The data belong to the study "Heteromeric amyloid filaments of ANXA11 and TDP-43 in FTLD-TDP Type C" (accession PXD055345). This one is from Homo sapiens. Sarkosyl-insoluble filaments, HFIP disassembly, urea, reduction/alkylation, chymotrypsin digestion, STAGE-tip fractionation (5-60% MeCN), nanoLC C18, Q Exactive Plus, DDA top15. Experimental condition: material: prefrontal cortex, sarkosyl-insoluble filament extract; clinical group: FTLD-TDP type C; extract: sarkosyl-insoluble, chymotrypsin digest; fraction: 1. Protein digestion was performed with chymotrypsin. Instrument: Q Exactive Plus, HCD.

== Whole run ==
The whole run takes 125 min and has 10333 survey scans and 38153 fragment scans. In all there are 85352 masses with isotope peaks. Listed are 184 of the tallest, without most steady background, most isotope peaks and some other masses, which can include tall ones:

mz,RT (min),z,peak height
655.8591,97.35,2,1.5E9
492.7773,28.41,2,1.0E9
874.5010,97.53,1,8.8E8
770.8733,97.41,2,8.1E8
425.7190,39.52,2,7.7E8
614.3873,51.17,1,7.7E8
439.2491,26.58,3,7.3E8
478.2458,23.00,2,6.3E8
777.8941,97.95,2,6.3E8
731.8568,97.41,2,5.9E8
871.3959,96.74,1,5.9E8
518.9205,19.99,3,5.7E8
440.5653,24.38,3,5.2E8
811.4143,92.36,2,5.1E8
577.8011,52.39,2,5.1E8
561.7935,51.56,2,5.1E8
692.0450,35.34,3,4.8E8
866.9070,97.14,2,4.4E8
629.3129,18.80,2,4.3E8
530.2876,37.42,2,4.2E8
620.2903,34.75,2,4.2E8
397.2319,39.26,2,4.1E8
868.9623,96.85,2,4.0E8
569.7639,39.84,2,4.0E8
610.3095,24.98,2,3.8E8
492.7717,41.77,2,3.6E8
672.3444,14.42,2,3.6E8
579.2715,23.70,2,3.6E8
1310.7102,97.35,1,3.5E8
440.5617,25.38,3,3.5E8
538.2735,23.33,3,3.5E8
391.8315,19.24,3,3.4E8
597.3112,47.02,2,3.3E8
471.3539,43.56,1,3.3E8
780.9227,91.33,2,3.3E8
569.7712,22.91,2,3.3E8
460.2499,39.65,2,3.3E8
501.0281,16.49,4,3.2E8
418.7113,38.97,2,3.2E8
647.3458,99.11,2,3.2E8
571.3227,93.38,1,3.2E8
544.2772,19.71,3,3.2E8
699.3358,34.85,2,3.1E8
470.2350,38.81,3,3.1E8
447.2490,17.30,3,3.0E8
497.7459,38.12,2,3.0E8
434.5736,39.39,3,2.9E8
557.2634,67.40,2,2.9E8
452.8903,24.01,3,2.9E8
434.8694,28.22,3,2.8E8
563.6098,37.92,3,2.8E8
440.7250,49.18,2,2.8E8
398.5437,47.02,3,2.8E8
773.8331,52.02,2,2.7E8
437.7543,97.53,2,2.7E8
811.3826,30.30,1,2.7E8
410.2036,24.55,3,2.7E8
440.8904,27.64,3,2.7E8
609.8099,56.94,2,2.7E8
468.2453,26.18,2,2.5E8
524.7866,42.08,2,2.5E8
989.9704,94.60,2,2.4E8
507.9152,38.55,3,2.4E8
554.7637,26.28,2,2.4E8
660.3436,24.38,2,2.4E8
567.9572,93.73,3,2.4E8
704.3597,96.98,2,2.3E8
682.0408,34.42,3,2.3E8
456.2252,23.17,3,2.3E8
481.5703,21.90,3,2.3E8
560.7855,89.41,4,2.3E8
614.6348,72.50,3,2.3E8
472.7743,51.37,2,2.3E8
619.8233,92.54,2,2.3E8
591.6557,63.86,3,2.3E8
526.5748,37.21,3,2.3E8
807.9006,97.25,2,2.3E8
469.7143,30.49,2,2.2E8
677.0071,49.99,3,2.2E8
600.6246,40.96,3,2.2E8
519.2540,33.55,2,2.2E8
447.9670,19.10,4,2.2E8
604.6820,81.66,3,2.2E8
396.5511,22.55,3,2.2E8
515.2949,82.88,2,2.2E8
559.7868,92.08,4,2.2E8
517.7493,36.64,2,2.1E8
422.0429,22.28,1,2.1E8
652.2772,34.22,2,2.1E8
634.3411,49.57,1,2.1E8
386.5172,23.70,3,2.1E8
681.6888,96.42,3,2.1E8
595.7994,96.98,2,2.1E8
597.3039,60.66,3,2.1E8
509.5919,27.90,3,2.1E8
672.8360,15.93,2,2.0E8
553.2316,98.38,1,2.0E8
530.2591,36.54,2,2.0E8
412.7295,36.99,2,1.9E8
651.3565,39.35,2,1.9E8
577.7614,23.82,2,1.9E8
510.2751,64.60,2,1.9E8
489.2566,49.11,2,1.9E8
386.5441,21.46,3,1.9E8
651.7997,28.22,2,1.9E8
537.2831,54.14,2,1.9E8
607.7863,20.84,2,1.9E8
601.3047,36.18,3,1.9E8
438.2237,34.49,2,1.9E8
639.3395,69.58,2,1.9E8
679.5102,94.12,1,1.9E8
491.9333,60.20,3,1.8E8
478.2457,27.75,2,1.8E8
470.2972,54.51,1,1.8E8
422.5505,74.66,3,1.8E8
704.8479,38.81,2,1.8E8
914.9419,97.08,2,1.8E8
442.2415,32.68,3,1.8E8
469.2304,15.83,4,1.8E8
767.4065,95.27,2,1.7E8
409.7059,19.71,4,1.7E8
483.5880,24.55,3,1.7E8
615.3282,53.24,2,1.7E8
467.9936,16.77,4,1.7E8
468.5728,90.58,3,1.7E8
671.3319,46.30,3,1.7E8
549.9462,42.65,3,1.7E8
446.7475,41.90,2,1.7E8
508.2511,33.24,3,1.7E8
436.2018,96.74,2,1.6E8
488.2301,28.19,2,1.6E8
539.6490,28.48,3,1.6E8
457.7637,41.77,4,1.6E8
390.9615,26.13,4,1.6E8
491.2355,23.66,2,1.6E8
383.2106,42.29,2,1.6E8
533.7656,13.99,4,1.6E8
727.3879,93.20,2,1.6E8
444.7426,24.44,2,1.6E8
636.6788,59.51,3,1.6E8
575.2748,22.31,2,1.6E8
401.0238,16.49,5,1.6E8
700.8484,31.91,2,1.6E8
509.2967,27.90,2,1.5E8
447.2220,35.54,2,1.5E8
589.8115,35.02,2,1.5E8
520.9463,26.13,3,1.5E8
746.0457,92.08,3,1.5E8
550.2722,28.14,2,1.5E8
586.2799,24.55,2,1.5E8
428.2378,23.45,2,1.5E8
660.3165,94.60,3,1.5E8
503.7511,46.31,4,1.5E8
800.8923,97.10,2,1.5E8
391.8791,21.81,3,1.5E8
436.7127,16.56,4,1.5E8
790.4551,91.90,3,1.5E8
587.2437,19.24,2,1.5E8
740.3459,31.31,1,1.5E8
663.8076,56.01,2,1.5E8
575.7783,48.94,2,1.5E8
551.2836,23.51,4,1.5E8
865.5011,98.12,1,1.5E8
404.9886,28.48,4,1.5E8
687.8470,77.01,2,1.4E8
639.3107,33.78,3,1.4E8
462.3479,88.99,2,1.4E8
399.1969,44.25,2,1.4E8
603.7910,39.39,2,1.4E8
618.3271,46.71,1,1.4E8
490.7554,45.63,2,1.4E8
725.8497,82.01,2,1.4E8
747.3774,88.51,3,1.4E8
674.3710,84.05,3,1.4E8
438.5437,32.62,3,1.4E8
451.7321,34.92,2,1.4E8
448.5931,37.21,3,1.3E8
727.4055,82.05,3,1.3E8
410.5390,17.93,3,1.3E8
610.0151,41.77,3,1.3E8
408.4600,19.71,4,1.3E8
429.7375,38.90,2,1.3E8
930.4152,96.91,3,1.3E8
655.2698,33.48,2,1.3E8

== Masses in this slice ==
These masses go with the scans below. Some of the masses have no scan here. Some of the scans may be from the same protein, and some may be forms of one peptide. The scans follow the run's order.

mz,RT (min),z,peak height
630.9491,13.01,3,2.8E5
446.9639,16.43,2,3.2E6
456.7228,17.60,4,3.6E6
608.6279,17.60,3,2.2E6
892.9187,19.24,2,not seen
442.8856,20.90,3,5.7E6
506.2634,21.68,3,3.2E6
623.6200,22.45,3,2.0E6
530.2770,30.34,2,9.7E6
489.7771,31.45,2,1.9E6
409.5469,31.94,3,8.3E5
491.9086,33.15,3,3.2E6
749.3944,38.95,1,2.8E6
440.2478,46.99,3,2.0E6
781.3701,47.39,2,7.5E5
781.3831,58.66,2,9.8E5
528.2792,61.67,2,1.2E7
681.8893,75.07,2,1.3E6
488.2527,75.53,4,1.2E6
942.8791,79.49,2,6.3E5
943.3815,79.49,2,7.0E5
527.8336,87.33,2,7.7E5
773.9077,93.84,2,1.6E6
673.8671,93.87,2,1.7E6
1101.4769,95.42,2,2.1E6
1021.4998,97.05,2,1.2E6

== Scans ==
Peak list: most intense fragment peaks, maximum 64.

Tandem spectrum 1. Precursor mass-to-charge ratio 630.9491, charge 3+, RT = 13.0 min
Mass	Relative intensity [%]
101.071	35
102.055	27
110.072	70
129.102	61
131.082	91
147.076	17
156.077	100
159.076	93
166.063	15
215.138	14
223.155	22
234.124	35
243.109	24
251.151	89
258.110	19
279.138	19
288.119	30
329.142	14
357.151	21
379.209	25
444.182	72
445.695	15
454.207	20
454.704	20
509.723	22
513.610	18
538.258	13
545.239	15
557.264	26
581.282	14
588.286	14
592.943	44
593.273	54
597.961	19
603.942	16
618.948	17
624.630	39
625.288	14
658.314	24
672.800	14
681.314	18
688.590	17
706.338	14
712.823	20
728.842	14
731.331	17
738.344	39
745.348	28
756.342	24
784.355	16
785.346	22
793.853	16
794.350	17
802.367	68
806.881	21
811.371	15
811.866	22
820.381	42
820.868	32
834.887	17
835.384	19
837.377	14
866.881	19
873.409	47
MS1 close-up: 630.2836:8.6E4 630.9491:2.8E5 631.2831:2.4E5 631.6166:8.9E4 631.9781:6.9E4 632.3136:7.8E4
Call: SAEQNRM[+15.9949]GQAGSTISNSH, probability 0.99
Source protein: Gap junction alpha-1 protein (GJA1, P17302)
Peak identities:
- Q immonium, 101.071
- E immonium, 102.055
- H immonium, 110.072
- a2, 131.082
- y1, 156.077
- b2, 159.076
- internal TI, 215.138
- y2, 243.109
- internal EQ, 258.110
- y5^2, 279.138
- b3, 288.119
- y3, 357.151
- y4, 444.182
- b8^2, 445.695
- b9^2, 509.723
- b10^2, 545.239
- y5, 557.264
- y6, 658.314
- y13-NH3^2, 672.800
- y13^2, 681.314
- y14-CH4SO^2, 706.338
- y14^2, 738.344
- y7, 745.348
- y8-H2O, 784.355
- y8-NH3, 785.346
- y15-NH3^2, 793.853
- y15-NH3^2+i, 794.350
- y8, 802.367
- y16-CH4SO^2, 834.887
- y16-CH4SO^2+i, 835.384
- y16^2, 866.881
- y9, 873.409

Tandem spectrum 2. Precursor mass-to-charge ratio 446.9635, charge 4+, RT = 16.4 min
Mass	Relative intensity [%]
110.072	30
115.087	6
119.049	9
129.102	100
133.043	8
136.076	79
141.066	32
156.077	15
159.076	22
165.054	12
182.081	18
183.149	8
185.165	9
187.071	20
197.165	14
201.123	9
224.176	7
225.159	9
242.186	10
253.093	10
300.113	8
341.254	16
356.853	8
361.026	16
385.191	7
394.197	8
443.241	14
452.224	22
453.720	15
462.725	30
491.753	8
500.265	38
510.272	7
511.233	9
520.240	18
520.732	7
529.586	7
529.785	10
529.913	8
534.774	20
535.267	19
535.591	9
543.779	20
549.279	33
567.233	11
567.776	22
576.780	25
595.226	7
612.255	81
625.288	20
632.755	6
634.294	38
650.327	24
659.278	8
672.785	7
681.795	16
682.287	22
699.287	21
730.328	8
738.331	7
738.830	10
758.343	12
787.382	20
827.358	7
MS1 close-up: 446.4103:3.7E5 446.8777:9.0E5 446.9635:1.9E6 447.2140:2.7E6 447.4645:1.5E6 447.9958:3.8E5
Call: KLVTGDRN[+0.9840]NSSC[+57.0215]RNY, probability 0.65; KLVTGDRNN[+0.9840]SSC[+57.0215]RNY, probability 0.25
Source protein: Gap junction alpha-1 protein (GJA1, P17302)
Peak identities (first sequence):
- C(cam) immonium, 133.043
- Y immonium, 136.076
- y1, 182.081
- b2-H2O, 224.176
- b2-NH3, 225.159
- b2, 242.186
- b3, 341.254
- b8^2, 443.241
- y3, 452.224
- b9-NH3^2, 491.753
- b9^2, 500.265
- b10-H2O^2, 534.774
- b10^2, 543.779
- y4-NH3, 595.226
- y4, 612.255
- y5, 699.287

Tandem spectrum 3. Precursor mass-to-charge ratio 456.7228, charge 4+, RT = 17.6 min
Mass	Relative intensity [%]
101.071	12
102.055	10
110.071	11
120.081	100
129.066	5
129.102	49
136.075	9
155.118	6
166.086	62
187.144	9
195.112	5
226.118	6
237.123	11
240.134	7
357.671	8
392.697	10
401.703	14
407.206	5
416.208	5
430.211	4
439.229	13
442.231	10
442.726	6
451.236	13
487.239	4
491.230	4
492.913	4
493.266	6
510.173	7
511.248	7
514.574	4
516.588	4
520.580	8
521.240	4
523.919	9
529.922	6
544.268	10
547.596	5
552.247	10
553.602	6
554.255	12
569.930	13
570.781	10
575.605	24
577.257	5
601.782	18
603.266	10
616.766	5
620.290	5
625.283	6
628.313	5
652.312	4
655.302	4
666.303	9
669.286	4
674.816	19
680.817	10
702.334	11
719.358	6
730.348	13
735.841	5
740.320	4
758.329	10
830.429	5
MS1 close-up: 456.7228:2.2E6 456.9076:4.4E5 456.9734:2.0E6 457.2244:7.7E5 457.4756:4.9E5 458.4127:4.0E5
Call: VC[+57.0215]RATNKAGEDEKQAF, probability 0.99
Source protein: Neural cell adhesion molecule 2 (NCAM2, O15394)
Peak identities:
- Q immonium, 101.071
- E immonium, 102.055
- F immonium, 120.081
- internal AG, 129.066
- y1, 166.086
- y2, 237.123
- b7-NH3^2, 407.206
- b3, 416.208
- b8-H2O^2, 442.231
- b8-NH3^2, 442.726
- b8^2, 451.236
- b4, 487.239
- b14^3, 529.922
- b10^2, 544.268
- b15^3, 553.602
- y15^3, 575.605
- b11^2, 601.782
- b12^2, 666.303
- b6, 702.334
- b13^2, 730.348
- b7, 830.429

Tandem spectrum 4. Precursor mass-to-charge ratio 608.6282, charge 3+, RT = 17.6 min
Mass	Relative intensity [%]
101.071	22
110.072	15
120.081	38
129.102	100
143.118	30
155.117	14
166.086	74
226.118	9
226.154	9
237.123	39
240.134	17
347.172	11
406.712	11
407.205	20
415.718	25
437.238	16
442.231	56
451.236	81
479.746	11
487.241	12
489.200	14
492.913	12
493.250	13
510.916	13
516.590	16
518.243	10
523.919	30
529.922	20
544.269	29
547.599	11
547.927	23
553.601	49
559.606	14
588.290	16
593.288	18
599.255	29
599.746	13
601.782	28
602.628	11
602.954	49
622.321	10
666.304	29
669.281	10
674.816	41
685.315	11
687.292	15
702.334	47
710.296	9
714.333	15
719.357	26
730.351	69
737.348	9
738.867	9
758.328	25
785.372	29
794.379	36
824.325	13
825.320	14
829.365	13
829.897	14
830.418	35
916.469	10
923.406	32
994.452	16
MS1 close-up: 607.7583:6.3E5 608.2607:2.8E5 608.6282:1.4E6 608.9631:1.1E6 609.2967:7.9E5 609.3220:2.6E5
Same neutral mass as scan 3, at another charge and at about the same time. Recurring here: that scan's b6, b8^2, b10^2, b11^2, b12^2, b13^2, y1 and y2.
Call: VC[+57.0215]RATNKAGEDEKQAF, probability 0.99
Source protein: Neural cell adhesion molecule 2 (NCAM2, O15394)
Peak identities:
- Q immonium, 101.071
- F immonium, 120.081
- y1, 166.086
- y2, 237.123
- y3-H2O, 347.172
- b7-H2O^2, 406.712
- b7-NH3^2, 407.205
- b7^2, 415.718
- b8-H2O^2, 442.231
- b8^2, 451.236
- b9^2, 479.746
- b4, 487.241
- b10^2, 544.269
- b5, 588.290
- b11^2, 601.782
- precursor-H2O^3, 602.628
- precursor-NH3^3, 602.954
- y5, 622.321
- b12^2, 666.304
- b6, 702.334
- b13^2, 730.351
- y6, 737.348
- b14-H2O^2, 785.372
- b14^2, 794.379
- b15^2, 829.897
- y8, 923.406
- y9, 994.452

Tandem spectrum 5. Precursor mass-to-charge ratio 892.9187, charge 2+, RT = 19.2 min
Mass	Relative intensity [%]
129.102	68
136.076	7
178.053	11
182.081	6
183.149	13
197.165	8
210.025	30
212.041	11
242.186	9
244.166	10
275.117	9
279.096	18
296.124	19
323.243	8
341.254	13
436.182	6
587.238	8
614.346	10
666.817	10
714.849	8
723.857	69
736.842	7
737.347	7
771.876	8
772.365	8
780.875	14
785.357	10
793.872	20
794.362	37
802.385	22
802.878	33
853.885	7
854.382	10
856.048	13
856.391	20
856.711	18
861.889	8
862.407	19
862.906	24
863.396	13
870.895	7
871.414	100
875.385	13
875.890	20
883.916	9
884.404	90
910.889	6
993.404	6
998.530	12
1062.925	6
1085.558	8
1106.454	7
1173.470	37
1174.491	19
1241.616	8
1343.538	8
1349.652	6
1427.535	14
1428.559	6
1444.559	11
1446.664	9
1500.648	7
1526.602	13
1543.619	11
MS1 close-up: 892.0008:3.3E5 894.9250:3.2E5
Call: KLVTGDRNNSSC[+57.0215]R[+0.9840]NY, probability 0.90
Source protein: Gap junction alpha-1 protein (GJA1, P17302)
Peak identities:
- Y immonium, 136.076
- y1, 182.081
- b2, 242.186
- y2-NH3, 279.096
- y2, 296.124
- b3-H2O, 323.243
- b3, 341.254
- y3-NH3, 436.182
- b6, 614.346
- b12^2, 666.817
- b13-NH3^2, 736.842
- b13-NH3^2+i, 737.347
- b14-NH3^2, 793.872
- b14^2, 802.385
- precursor-H2O^2, 883.916
- precursor-NH3^2, 884.404
- b9, 998.530
- b10, 1085.558
- y11, 1343.538
- y12-NH3, 1427.535
- y12, 1444.559
- y13-NH3, 1526.602

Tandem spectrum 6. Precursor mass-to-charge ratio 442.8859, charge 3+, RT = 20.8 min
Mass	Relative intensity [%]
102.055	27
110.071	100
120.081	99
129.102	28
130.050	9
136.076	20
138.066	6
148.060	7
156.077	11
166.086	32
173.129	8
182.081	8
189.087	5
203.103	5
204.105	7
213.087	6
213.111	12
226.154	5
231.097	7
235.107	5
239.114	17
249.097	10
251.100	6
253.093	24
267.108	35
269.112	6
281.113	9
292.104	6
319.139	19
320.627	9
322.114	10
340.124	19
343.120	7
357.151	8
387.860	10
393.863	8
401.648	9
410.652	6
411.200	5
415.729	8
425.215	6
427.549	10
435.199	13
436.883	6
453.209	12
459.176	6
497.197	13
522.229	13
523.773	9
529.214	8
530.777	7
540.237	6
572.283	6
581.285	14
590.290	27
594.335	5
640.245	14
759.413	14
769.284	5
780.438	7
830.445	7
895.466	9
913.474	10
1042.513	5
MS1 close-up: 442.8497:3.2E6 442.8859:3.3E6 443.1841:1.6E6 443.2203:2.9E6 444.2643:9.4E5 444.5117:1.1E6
Call: HETEAPRPKDF, probability 0.99
Source protein: NADH dehydrogenase [ubiquinone] 1 alpha subcomplex subunit 6 (NDUFA6, P56556)
Peak identities:
- E immonium, 102.055
- H immonium, 110.071
- F immonium, 120.081
- y1, 166.086
- internal ET-CO, 203.103
- internal ET-H2O, 213.087
- internal PK, 226.154
- internal ET, 231.097
- a2, 239.114
- b2-H2O, 249.097
- b2, 267.108
- y2, 281.113
- b7^2, 411.200
- y7^2, 415.729
- precursor-H2O^3, 436.883
- b4, 497.197
- b9^2, 523.773
- y9^2, 530.777
- b10-H2O^2, 572.283
- b10^2, 581.285
- internal PRPKD, 594.335
- y6, 759.413
- y7, 830.445

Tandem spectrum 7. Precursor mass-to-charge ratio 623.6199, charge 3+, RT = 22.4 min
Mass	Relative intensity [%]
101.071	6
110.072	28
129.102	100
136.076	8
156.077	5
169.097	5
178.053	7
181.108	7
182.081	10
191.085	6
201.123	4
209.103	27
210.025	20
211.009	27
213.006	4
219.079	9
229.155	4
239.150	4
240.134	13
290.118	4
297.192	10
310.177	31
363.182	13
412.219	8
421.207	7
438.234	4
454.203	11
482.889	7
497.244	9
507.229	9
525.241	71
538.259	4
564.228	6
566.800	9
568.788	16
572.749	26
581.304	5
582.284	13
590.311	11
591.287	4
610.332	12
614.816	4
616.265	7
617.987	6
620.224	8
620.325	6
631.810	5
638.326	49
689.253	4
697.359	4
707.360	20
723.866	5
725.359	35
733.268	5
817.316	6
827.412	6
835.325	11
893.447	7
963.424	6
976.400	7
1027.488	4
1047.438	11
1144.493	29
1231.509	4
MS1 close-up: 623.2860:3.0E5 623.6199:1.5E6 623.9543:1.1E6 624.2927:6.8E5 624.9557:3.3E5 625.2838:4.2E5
Call: HATSGALSPAKDC[+47.9847]GSQKY, probability 0.90
Source protein: Gap junction alpha-1 protein (GJA1, P17302)
Peak identities:
- Q immonium, 101.071
- H immonium, 110.072
- Y immonium, 136.076
- internal PA, 169.097
- a2, 181.108
- y1, 182.081
- internal LS, 201.123
- b2, 209.103
- internal PAK, 297.192
- y2, 310.177
- b8^2, 363.182
- internal PAKD, 412.219
- y3-NH3, 421.207
- y3, 438.234
- b5, 454.203
- a6, 497.244
- b6-H2O, 507.229
- b6, 525.241
- b12^2, 568.788
- y10^2, 572.749
- y5, 582.284
- a7, 610.332
- y11^2, 616.265
- b7, 638.326
- a8, 697.359
- b8, 725.359
- b10, 893.447
- y8, 976.400
- y9, 1047.438
- y10, 1144.493
- y11, 1231.509

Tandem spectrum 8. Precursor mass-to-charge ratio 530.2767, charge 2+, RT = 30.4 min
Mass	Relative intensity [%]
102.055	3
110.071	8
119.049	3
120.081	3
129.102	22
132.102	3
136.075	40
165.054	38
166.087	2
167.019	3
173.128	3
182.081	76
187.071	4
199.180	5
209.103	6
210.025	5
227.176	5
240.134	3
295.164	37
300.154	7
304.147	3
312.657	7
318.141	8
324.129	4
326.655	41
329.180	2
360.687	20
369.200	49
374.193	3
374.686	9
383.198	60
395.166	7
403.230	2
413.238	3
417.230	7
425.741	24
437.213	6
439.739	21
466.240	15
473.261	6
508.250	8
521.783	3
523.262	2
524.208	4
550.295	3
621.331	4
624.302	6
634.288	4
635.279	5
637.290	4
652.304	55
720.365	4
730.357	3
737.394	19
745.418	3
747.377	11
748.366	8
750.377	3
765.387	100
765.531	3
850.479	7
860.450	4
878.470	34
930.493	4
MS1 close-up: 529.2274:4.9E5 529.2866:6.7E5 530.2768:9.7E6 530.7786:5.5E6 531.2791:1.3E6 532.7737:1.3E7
Call: KEAHGEILY, probability 0.99
Source protein: Succinate-semialdehyde dehydrogenase, mitochondrial (ALDH5A1, P51649)
Peak identities:
- E immonium, 102.055
- H immonium, 110.071
- Y immonium, 136.075
- y1, 182.081
- internal GE, 187.071
- internal IL-CO, 199.180
- internal AH, 209.103
- internal IL, 227.176
- b2-H2O, 240.134
- y2, 295.164
- internal GEI, 300.154
- b6-NH3^2, 318.141
- internal HGE, 324.129
- b6^2, 326.655
- b3, 329.180
- b7-H2O^2, 374.193
- b7-NH3^2, 374.686
- b7^2, 383.198
- internal EAHG, 395.166
- internal GEIL, 413.238
- internal HGEI, 437.213
- b8^2, 439.739
- b4, 466.240
- b5, 523.262
- b6-H2O, 634.288
- b6-NH3, 635.279
- b6, 652.304
- a7, 737.394
- b7-H2O, 747.377
- b7-NH3, 748.366
- b7, 765.387
- a8, 850.479
- b8, 878.470

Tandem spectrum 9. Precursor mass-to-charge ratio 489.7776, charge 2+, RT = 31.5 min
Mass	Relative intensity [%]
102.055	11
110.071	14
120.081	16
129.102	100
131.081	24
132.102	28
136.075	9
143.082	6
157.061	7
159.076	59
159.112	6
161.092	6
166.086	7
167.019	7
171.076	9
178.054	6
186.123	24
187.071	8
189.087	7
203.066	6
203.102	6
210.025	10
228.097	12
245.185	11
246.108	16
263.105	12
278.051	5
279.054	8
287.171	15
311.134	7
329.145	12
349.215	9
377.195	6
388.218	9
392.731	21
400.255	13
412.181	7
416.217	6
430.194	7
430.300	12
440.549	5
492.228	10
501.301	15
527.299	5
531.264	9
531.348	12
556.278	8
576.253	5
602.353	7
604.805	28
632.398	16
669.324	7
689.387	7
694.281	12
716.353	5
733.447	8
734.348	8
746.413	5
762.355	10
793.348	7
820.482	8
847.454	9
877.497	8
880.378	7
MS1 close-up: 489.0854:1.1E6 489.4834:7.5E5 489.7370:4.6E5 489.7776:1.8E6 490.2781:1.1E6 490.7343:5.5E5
Call: TGSTTTGKIL, probability 0.99
Source protein: Succinate-semialdehyde dehydrogenase, mitochondrial (ALDH5A1, P51649)
Peak identities:
- a2, 131.081
- y1, 132.102
- b2, 159.076
- b3-H2O, 228.097
- y2, 245.185
- b3, 246.108
- internal TGK, 287.171
- b4-H2O, 329.145
- internal TTGK, 388.218
- internal TGKI, 400.255
- b5-H2O, 430.194
- y4, 430.300
- y5, 531.348
- y6, 632.398
- b8-H2O, 716.353
- y7, 733.447
- y8, 820.482
- b9, 847.454
- y9, 877.497

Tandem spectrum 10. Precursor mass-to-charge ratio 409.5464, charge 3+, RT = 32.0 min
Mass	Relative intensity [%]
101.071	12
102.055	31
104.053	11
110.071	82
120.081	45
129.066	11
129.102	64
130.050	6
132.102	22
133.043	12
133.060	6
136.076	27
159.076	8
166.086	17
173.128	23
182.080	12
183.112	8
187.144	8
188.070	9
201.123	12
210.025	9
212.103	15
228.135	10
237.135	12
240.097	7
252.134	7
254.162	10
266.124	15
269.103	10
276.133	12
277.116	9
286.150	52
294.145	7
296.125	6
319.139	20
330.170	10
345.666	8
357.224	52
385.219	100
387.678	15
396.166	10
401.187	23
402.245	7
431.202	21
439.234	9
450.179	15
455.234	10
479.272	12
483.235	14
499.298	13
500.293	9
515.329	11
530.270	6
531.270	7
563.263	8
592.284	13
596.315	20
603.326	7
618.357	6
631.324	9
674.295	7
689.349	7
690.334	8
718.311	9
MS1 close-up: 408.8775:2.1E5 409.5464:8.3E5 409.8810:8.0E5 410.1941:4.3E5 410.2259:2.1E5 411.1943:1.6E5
Call: REVPNTVHQF, probability 0.99
Source protein: NADH dehydrogenase [ubiquinone] 1 alpha subcomplex subunit 6 (NDUFA6, P56556)
Peak identities:
- Q immonium, 101.071
- E immonium, 102.055
- H immonium, 110.071
- F immonium, 120.081
- y1, 166.086
- y2-H2O, 276.133
- y2-NH3, 277.116
- b2, 286.150
- y2, 294.145
- a3, 357.224
- b3, 385.219
- y3, 431.202
- y4, 530.270
- b5, 596.315
- y5, 631.324

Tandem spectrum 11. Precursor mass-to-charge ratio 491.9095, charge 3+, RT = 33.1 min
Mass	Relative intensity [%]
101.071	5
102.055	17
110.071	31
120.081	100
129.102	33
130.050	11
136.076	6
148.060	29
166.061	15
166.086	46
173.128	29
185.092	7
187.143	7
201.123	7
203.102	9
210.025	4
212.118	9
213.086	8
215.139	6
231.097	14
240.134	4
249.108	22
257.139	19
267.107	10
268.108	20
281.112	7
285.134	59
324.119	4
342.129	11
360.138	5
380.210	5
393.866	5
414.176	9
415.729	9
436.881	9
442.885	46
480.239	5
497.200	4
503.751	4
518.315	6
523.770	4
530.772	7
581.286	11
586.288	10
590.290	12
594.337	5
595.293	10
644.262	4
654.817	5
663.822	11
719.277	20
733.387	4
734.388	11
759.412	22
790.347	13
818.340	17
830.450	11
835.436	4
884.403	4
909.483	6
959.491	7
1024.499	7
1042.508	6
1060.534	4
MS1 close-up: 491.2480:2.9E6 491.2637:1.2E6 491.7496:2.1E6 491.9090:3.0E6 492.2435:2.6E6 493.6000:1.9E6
Compared with scan 6, this peptide measures about 147.07 Da heavier. The peaks in common include that scan's y1, y2, y6, y7, y7^2 and y9^2. Moved by the same mass, divided by the ion's charge: that scan's b2 to 414.176 (b3 here), b4 to 644.262 (b5 here), b10^2 to 654.817 (b11^2 here).
Call: FHETEAPRPKDF, probability 0.99
Source protein: NADH dehydrogenase [ubiquinone] 1 alpha subcomplex subunit 6 (NDUFA6, P56556)
Peak identities:
- E immonium, 102.055
- H immonium, 110.071
- F immonium, 120.081
- y1, 166.086
- internal ET-CO, 203.102
- internal ET-H2O, 213.086
- internal ET, 231.097
- b4-H2O^2, 249.108
- a2, 257.139
- internal HE, 267.107
- y2, 281.112
- b2, 285.134
- internal ETE-H2O, 342.129
- internal ETE, 360.138
- y6^2, 380.210
- b3, 414.176
- y7^2, 415.729
- y11^3, 442.885
- internal HETE, 497.200
- y9^2, 530.772
- y10-H2O^2, 586.288
- internal PRPKD, 594.337
- y10^2, 595.293
- b5, 644.262
- b11^2, 654.817
- y11^2, 663.822
- y6, 759.412
- y7, 830.450
- y8, 959.491
- y9, 1060.534

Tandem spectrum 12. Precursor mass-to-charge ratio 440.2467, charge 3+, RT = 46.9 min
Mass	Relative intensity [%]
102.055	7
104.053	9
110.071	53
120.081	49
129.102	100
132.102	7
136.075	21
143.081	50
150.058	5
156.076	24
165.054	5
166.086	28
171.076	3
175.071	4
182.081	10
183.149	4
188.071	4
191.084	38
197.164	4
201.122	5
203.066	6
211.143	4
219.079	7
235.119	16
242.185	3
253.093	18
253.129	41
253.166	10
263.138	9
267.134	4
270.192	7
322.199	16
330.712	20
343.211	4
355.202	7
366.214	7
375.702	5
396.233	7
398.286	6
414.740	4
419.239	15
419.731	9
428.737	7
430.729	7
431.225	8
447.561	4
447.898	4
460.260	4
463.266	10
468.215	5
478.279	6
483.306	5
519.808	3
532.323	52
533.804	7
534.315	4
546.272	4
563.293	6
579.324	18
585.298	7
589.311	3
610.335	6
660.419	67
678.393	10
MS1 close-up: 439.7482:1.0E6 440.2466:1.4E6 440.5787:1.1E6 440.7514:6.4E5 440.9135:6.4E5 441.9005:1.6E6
Call: HDSKIKFPLPH, probability 0.99
Source protein: Large ribosomal subunit protein eL20 (RPL18A, Q02543)
Peak identities:
- H immonium, 110.071
- F immonium, 120.081
- y1, 156.076
- y2-H2O, 235.119
- b2, 253.093
- y2, 253.129
- b6^2, 355.202
- y3, 366.214
- b7-H2O^2, 419.731
- b7^2, 428.737
- y4, 463.266
- b4, 468.215
- b9^2, 533.804
- b5-H2O, 563.293
- y5, 610.335

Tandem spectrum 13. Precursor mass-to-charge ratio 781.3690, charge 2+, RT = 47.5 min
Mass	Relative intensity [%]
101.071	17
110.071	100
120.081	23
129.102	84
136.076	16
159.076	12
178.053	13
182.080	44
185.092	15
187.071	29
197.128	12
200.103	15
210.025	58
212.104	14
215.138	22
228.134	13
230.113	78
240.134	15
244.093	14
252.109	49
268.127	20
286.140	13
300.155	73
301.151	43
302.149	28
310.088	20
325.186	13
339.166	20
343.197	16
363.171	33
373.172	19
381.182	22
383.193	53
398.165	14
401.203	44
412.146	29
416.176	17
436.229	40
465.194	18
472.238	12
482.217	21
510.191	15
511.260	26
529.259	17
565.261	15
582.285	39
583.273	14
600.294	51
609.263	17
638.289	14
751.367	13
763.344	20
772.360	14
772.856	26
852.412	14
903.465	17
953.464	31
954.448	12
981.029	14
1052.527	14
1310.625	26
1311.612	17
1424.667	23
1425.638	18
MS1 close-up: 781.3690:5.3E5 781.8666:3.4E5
Call: HNEEVTTISDNRF, probability 0.90
Source protein: Neural cell adhesion molecule 2 (NCAM2, O15394)
Peak identities:
- H immonium, 110.071
- F immonium, 120.081
- b2, 252.109
- y3, 436.229
- b4, 510.191
- y10-H2O^2, 582.285
- b5, 609.263
- y5, 638.289
- y6, 751.367
- precursor-H2O^2, 772.360
- precursor-NH3^2, 772.856
- y7, 852.412
- y8, 953.464
- y9, 1052.527
- y11, 1310.625
- y12, 1424.667

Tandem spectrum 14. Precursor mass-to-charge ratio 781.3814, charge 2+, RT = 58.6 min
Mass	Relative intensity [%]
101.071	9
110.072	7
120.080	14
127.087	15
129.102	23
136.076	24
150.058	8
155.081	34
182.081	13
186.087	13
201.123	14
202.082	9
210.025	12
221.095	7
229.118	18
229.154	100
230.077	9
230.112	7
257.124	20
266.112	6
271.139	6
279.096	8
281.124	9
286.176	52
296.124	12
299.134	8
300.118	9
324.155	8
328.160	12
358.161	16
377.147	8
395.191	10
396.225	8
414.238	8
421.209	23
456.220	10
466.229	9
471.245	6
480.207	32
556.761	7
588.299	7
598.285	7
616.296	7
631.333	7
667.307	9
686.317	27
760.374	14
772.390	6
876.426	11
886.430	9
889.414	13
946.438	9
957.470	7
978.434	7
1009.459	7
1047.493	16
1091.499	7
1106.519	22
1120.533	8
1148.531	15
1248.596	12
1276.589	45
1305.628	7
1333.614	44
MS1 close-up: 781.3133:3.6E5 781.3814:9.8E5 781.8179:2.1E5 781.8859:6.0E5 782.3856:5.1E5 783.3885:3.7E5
Call: RVGNGFEEGTTQGPL, probability 0.99
Source protein: Succinate-semialdehyde dehydrogenase, mitochondrial (ALDH5A1, P51649)
Peak identities:
- Q immonium, 101.071
- F immonium, 120.080
- y2, 229.154
- internal VGN, 271.139
- y3, 286.176
- internal VGNG, 328.160
- y4-H2O, 396.225
- y4, 414.238
- b6, 631.333
- b13^2, 667.307
- b7, 760.374
- b8, 889.414
- b9, 946.438
- b10, 1047.493
- a11, 1120.533
- b11, 1148.531
- a12, 1248.596
- b12, 1276.589
- b13, 1333.614

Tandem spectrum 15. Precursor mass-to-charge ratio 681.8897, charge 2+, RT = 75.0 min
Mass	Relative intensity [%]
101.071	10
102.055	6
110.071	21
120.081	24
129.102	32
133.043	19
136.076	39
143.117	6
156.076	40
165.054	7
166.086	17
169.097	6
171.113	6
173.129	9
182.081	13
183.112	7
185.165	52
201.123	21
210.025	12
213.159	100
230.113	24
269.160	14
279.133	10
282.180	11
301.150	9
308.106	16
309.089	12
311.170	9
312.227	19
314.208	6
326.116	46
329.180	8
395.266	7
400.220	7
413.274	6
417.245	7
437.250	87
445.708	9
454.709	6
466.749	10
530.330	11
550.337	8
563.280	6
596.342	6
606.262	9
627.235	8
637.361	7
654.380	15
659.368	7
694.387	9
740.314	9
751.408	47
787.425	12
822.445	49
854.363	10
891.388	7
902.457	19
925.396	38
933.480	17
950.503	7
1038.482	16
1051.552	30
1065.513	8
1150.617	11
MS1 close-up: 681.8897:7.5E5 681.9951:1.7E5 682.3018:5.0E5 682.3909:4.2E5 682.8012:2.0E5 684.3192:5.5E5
Call: VLVTQAGGSLPALH, probability 0.99
Source protein: TBC1 domain family member 17 (TBC1D17, Q9HA65)
Peak identities:
- Q immonium, 101.071
- H immonium, 110.071
- y1, 156.076
- internal PA, 169.097
- internal VT-CO, 173.129
- internal VT-H2O, 183.112
- a2, 185.165
- internal VT, 201.123
- b2, 213.159
- internal TQ, 230.113
- y2, 269.160
- internal LPA, 282.180
- internal TQA, 301.150
- internal VTQ-H2O, 311.170
- b3, 312.227
- internal LVT, 314.208
- internal VTQ, 329.180
- b4-H2O, 395.266
- internal VTQA, 400.220
- b4, 413.274
- y4, 437.250
- y10-H2O^2, 466.749
- y5, 550.337
- y6, 637.361
- y7, 694.387
- y8, 751.408
- y9, 822.445
- y10-NH3, 933.480
- y10, 950.503
- y11, 1051.552
- y12, 1150.617

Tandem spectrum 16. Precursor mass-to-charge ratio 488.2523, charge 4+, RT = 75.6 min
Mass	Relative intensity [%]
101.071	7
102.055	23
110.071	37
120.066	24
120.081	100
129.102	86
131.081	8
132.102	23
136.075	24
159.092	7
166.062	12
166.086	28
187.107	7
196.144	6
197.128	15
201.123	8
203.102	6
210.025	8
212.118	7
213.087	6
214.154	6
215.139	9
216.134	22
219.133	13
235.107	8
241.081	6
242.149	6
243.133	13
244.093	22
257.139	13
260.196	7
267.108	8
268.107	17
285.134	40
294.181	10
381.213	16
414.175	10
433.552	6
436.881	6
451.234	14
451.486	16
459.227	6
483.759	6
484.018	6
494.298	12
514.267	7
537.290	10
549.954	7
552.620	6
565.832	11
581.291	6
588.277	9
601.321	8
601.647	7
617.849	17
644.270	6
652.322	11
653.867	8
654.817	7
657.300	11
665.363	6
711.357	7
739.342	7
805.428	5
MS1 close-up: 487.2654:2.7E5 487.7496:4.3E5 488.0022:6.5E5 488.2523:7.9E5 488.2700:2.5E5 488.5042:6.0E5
Call: FHETEAPRPKDFLSKF with an M+1 precursor, probability 0.99
Source protein: NADH dehydrogenase [ubiquinone] 1 alpha subcomplex subunit 6 (NDUFA6, P56556)
Peak identities:
- E immonium, 102.055
- H immonium, 110.071
- F immonium, 120.081
- y1, 166.086
- a2, 257.139
- b2, 285.134
- y2, 294.181
- y3, 381.213
- b3, 414.175
- b11^3, 436.881
- y15^4, 451.234
- y15^4+i, 451.486
- y4, 494.298
- y10^2, 617.849
- b5, 644.270
- b11^2, 654.817

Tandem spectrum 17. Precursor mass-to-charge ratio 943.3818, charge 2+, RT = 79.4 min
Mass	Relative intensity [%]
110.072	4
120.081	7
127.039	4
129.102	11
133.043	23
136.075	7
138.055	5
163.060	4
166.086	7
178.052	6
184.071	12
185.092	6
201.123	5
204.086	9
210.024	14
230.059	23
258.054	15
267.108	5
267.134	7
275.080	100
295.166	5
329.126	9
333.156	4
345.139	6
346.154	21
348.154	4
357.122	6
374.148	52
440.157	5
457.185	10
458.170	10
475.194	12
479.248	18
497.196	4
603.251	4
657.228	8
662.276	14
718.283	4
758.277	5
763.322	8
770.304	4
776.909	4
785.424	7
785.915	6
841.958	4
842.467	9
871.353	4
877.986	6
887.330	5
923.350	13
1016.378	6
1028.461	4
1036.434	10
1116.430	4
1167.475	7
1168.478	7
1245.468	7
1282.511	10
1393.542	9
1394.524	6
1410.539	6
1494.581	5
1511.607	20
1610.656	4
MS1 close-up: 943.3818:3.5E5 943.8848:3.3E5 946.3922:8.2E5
Call: C[+57.0215]NVTQDMLC[+57.0215]THEETF with an M+1 precursor, probability 0.99
Source protein: Succinate-semialdehyde dehydrogenase, mitochondrial (ALDH5A1, P51649)
Peak identities:
- H immonium, 110.072
- F immonium, 120.081
- a1, 133.043
- y1, 166.086
- internal VT, 201.123
- b2-NH3, 258.054
- internal HE, 267.108
- y2, 267.134
- b2, 275.080
- internal TQD, 345.139
- a3, 346.154
- b3-NH3, 357.122
- b3, 374.148
- b4-H2O, 457.185
- b4-NH3, 458.170
- b4, 475.194
- internal THEE, 497.196
- b5, 603.251
- y5, 662.276
- b6, 718.283
- y6, 763.322
- y7, 923.350
- y8, 1036.434
- y9, 1167.475
- y9+i, 1168.478
- y10, 1282.511
- y11-NH3, 1393.542
- y12-NH3, 1494.581
- y12, 1511.607
- y13, 1610.656

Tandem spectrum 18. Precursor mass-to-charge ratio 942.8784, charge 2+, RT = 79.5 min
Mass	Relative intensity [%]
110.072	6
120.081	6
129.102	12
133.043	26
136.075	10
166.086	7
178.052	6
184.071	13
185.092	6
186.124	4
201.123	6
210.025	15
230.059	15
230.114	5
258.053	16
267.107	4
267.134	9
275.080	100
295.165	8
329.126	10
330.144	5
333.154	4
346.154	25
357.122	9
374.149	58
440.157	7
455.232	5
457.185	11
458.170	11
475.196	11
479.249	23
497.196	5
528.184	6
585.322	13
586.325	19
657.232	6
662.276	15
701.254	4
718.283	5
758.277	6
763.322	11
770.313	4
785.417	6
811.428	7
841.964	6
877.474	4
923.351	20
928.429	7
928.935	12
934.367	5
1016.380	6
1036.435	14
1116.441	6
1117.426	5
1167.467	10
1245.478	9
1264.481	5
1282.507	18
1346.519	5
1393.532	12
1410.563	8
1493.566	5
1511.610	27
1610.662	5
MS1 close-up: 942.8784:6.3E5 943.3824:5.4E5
Call: C[+57.0215]NVTQDMLC[+57.0215]THEETF, probability 0.99
Source protein: Succinate-semialdehyde dehydrogenase, mitochondrial (ALDH5A1, P51649)
Peak identities:
- H immonium, 110.072
- F immonium, 120.081
- a1, 133.043
- y1, 166.086
- internal VT, 201.123
- internal TQ, 230.114
- b2-NH3, 258.053
- internal HE, 267.107
- y2, 267.134
- b2, 275.080
- a3, 346.154
- b3-NH3, 357.122
- b3, 374.149
- b4-H2O, 457.185
- b4-NH3, 458.170
- b4, 475.196
- internal THEE, 497.196
- internal C[+57.0215]THE, 528.184
- y5, 662.276
- b6-NH3, 701.254
- b6, 718.283
- y6, 763.322
- y7, 923.351
- precursor-NH3^2, 934.367
- y8, 1036.435
- y9, 1167.467
- y10-H2O, 1264.481
- y10, 1282.507
- y11-NH3, 1393.532
- y11, 1410.563
- y12, 1511.610
- y13, 1610.662

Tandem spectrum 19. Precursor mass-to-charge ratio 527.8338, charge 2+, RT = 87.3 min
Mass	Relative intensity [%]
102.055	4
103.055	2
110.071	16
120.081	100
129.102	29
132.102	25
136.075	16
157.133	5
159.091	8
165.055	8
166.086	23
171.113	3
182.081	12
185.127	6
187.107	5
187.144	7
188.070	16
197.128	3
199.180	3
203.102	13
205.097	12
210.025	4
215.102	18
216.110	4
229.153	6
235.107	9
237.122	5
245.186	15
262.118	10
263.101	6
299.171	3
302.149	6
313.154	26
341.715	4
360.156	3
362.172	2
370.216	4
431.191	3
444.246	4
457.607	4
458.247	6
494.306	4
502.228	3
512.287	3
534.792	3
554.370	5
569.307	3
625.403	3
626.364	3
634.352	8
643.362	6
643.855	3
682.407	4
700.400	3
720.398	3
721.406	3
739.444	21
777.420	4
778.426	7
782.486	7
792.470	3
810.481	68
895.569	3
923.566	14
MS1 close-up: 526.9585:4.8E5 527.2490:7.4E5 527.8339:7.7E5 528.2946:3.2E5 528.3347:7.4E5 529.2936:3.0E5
Call: KLGAALAGGALL, probability 0.70; KLQALANALL, probability 0.30
Source protein: Major facilitator superfamily domain-containing protein 3 (MFSD3, Q96ES6), if the peptide is right
Peak identities (first sequence):
- y1, 132.102
- y2, 245.186
- internal LAGG, 299.171
- b8^2, 341.715
- b6, 554.370
- b7, 625.403
- b9, 739.444
- a10, 782.486
- b10-H2O, 792.470
- b10, 810.481
- a11, 895.569
- b11, 923.566

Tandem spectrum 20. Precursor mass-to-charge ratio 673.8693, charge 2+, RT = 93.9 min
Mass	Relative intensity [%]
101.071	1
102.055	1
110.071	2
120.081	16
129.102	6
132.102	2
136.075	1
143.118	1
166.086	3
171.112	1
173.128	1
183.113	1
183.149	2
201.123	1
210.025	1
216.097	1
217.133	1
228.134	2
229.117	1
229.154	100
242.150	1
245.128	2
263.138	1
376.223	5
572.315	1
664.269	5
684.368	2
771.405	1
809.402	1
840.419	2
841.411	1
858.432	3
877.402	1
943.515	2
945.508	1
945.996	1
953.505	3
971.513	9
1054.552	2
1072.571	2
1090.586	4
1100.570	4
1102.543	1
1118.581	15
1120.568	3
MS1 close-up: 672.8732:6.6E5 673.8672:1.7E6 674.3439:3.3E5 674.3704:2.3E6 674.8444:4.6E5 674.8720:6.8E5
Call: KLGEQGASSLFPL, probability 0.99
Source protein: Major facilitator superfamily domain-containing protein 3 (MFSD3, Q96ES6)
Peak identities:
- Q immonium, 101.071
- E immonium, 102.055
- F immonium, 120.081
- y1, 132.102
- internal LG-CO, 143.118
- internal LG, 171.112
- internal SL-CO, 173.128
- internal SL-H2O, 183.113
- internal SL, 201.123
- internal GAS, 216.097
- internal FP-CO, 217.133
- y2, 229.154
- internal FP, 245.128
- y3, 376.223
- b7, 684.368
- b8, 771.405
- b9-H2O, 840.419
- b9-NH3, 841.411
- b9, 858.432
- a10, 943.515
- b10-H2O, 953.505
- b10, 971.513
- a11, 1090.586
- b11-H2O, 1100.570
- b11, 1118.581

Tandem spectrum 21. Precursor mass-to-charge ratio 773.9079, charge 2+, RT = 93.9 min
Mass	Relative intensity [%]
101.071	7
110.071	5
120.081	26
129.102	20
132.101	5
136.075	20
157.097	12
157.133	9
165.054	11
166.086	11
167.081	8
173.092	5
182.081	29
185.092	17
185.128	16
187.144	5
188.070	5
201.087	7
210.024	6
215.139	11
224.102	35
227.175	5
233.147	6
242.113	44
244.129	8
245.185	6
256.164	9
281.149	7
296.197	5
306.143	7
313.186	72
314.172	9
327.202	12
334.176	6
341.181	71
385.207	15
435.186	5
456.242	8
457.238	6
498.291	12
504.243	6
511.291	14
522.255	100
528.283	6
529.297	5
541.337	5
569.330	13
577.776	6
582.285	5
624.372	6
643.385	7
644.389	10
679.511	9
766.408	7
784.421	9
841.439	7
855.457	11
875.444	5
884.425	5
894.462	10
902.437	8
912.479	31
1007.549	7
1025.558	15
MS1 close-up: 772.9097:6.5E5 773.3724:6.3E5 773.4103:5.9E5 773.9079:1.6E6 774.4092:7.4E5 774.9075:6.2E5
Call: ALAELASQAGIPSGVY, probability 0.99
Source protein: Succinate-semialdehyde dehydrogenase, mitochondrial (ALDH5A1, P51649)
Peak identities:
- Q immonium, 101.071
- Y immonium, 136.075
- a2, 157.133
- y1, 182.081
- b2, 185.128
- internal PSG-H2O, 224.102
- internal PSG, 242.113
- internal SGV, 244.129
- b3, 256.164
- y2, 281.149
- internal LAE, 314.172
- internal PSGV, 341.181
- b4, 385.207
- b5, 498.291
- y5-H2O, 504.243
- y5, 522.255
- a6, 541.337
- b6, 569.330
- b8-H2O, 766.408
- b8, 784.421
- b9, 855.457
- b10-H2O, 894.462
- b10, 912.479
- b11-H2O, 1007.549
- b11, 1025.558

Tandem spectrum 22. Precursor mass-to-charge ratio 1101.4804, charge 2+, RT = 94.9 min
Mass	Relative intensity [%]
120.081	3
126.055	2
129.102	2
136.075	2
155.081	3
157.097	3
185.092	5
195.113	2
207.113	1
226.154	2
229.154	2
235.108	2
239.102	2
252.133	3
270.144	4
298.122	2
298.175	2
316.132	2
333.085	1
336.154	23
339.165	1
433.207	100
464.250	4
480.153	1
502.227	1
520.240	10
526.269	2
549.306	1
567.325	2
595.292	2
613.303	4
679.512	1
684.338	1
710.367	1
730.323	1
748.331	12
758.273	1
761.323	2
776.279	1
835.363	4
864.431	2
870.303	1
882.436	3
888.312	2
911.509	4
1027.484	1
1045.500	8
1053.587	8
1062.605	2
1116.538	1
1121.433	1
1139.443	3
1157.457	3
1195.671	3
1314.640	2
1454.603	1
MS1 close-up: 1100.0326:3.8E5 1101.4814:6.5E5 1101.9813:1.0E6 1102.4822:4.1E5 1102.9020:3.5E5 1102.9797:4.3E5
Call: AYFN[+0.9840]GC[+57.0215]SSPTAPLSPMSPPGY, probability 0.90
Source protein: Gap junction alpha-1 protein (GJA1, P17302)
Peak identities:
- F immonium, 120.081
- Y immonium, 136.075
- internal PG, 155.081
- internal SP-CO, 157.097
- internal SP, 185.092
- internal PP, 195.113
- a2, 207.113
- b2, 235.108
- y2, 239.102
- internal PPG, 252.133
- internal PTA, 270.144
- internal SPM-H2O, 298.122
- internal PLS, 298.175
- internal SPM, 316.132
- internal N[+0.9840]GC[+57.0215], 333.085
- y3, 336.154
- internal SPPG, 339.165
- y4, 433.207
- internal FN[+0.9840]GC[+57.0215], 480.153
- y5-H2O, 502.227
- y5, 520.240
- internal PLSPM, 526.269
- internal PLSPMS, 613.303
- y7-H2O, 730.323
- y7, 748.331
- y8, 835.363
- b8-H2O, 870.303
- b8, 888.312
- y10-H2O, 1027.484
- y10, 1045.500
- y11, 1116.538
- b11-H2O, 1139.443
- b11, 1157.457
- y13, 1314.640

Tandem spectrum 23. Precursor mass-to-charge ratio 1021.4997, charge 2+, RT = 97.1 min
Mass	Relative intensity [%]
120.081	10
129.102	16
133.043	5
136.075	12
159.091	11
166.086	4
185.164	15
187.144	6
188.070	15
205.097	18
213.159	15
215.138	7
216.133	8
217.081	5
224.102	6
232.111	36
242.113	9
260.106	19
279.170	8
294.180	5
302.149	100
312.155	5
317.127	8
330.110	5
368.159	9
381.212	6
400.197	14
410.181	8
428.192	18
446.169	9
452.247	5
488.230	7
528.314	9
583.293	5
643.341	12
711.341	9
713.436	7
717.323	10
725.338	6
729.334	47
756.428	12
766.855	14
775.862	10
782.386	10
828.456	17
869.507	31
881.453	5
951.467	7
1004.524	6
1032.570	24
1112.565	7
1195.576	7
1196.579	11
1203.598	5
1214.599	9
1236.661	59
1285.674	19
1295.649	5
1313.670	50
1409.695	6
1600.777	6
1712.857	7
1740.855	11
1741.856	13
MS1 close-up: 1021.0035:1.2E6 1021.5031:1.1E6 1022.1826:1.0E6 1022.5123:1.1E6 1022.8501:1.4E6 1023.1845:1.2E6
Call: IVFDSAN[+0.9840]VDQAVAGAMASKF, probability 0.80; IVFDSANVDQAVAGAMASKF with an M+1 precursor, probability 0.05
Source protein: Succinate-semialdehyde dehydrogenase, mitochondrial (ALDH5A1, P51649)
Peak identities (first sequence):
- F immonium, 120.081
- y1, 166.086
- a2, 185.164
- b2, 213.159
- y2, 294.180
- y3, 381.212
- y4, 452.247
- y5, 583.293
- y7, 711.341
- y16-NH3^2, 775.862
- y8, 782.386
- y9, 881.453
- y12, 1195.576

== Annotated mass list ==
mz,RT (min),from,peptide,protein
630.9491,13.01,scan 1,SAEQNRM[+15.9949]GQAGSTISNSH,GJA1
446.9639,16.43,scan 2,KLVTGDRN[+0.9840]NSSC[+57.0215]RNY (site uncertain),GJA1
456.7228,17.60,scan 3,VC[+57.0215]RATNKAGEDEKQAF,NCAM2
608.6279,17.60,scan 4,VC[+57.0215]RATNKAGEDEKQAF,NCAM2
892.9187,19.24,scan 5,KLVTGDRNNSSC[+57.0215]R[+0.9840]NY,GJA1
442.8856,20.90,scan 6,HETEAPRPKDF,NDUFA6
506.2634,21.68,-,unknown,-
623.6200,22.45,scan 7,HATSGALSPAKDC[+47.9847]GSQKY,GJA1
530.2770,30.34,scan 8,KEAHGEILY,ALDH5A1
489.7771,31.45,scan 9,TGSTTTGKIL,ALDH5A1
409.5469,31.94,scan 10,REVPNTVHQF,NDUFA6
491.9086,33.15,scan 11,FHETEAPRPKDF,NDUFA6
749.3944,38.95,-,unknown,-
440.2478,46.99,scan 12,HDSKIKFPLPH,RPL18A
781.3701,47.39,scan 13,HNEEVTTISDNRF,NCAM2
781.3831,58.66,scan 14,RVGNGFEEGTTQGPL,ALDH5A1
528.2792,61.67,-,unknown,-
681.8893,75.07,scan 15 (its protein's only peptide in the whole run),VLVTQAGGSLPALH,TBC1D17 (rests on one peptide)
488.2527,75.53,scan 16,FHETEAPRPKDFLSKF with an M+1 precursor,NDUFA6
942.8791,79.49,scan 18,C[+57.0215]NVTQDMLC[+57.0215]THEETF,ALDH5A1
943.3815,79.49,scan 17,C[+57.0215]NVTQDMLC[+57.0215]THEETF with an M+1 precursor,ALDH5A1
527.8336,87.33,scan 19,KLGAALAGGALL (uncertain),"MFSD3, if the peptide is right"
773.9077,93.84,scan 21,ALAELASQAGIPSGVY,ALDH5A1
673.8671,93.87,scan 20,KLGEQGASSLFPL,MFSD3
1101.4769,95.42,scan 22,AYFN[+0.9840]GC[+57.0215]SSPTAPLSPMSPPGY,GJA1
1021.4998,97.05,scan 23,IVFDSAN[+0.9840]VDQAVAGAMASKF (modification uncertain),ALDH5A1

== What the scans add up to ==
- Scans 1, 2, 5, 7 and 22: 4 peptides of Gap junction alpha-1 protein (GJA1, P17302). These scans cover residues 248-301 and 314-331 of its 382 residues.
- Scans 3, 4 and 13: 2 peptides of Neural cell adhesion molecule 2 (NCAM2, O15394). These scans cover residues 151-163 and 280-295 of its 837 residues.
- Scans 6, 10, 11 and 16: 4 peptides of NADH dehydrogenase [ubiquinone] 1 alpha subcomplex subunit 6 (NDUFA6, P56556). These scans cover residues 41-50 and 107-122 of its 128 residues.
- Scans 8, 9, 14, 17, 18, 21 and 23: 6 peptides of Succinate-semialdehyde dehydrogenase, mitochondrial (ALDH5A1, P51649). These scans cover residues 151-159, 239-254, 283-292, 314-333, 369-383 and 426-440 of its 535 residues.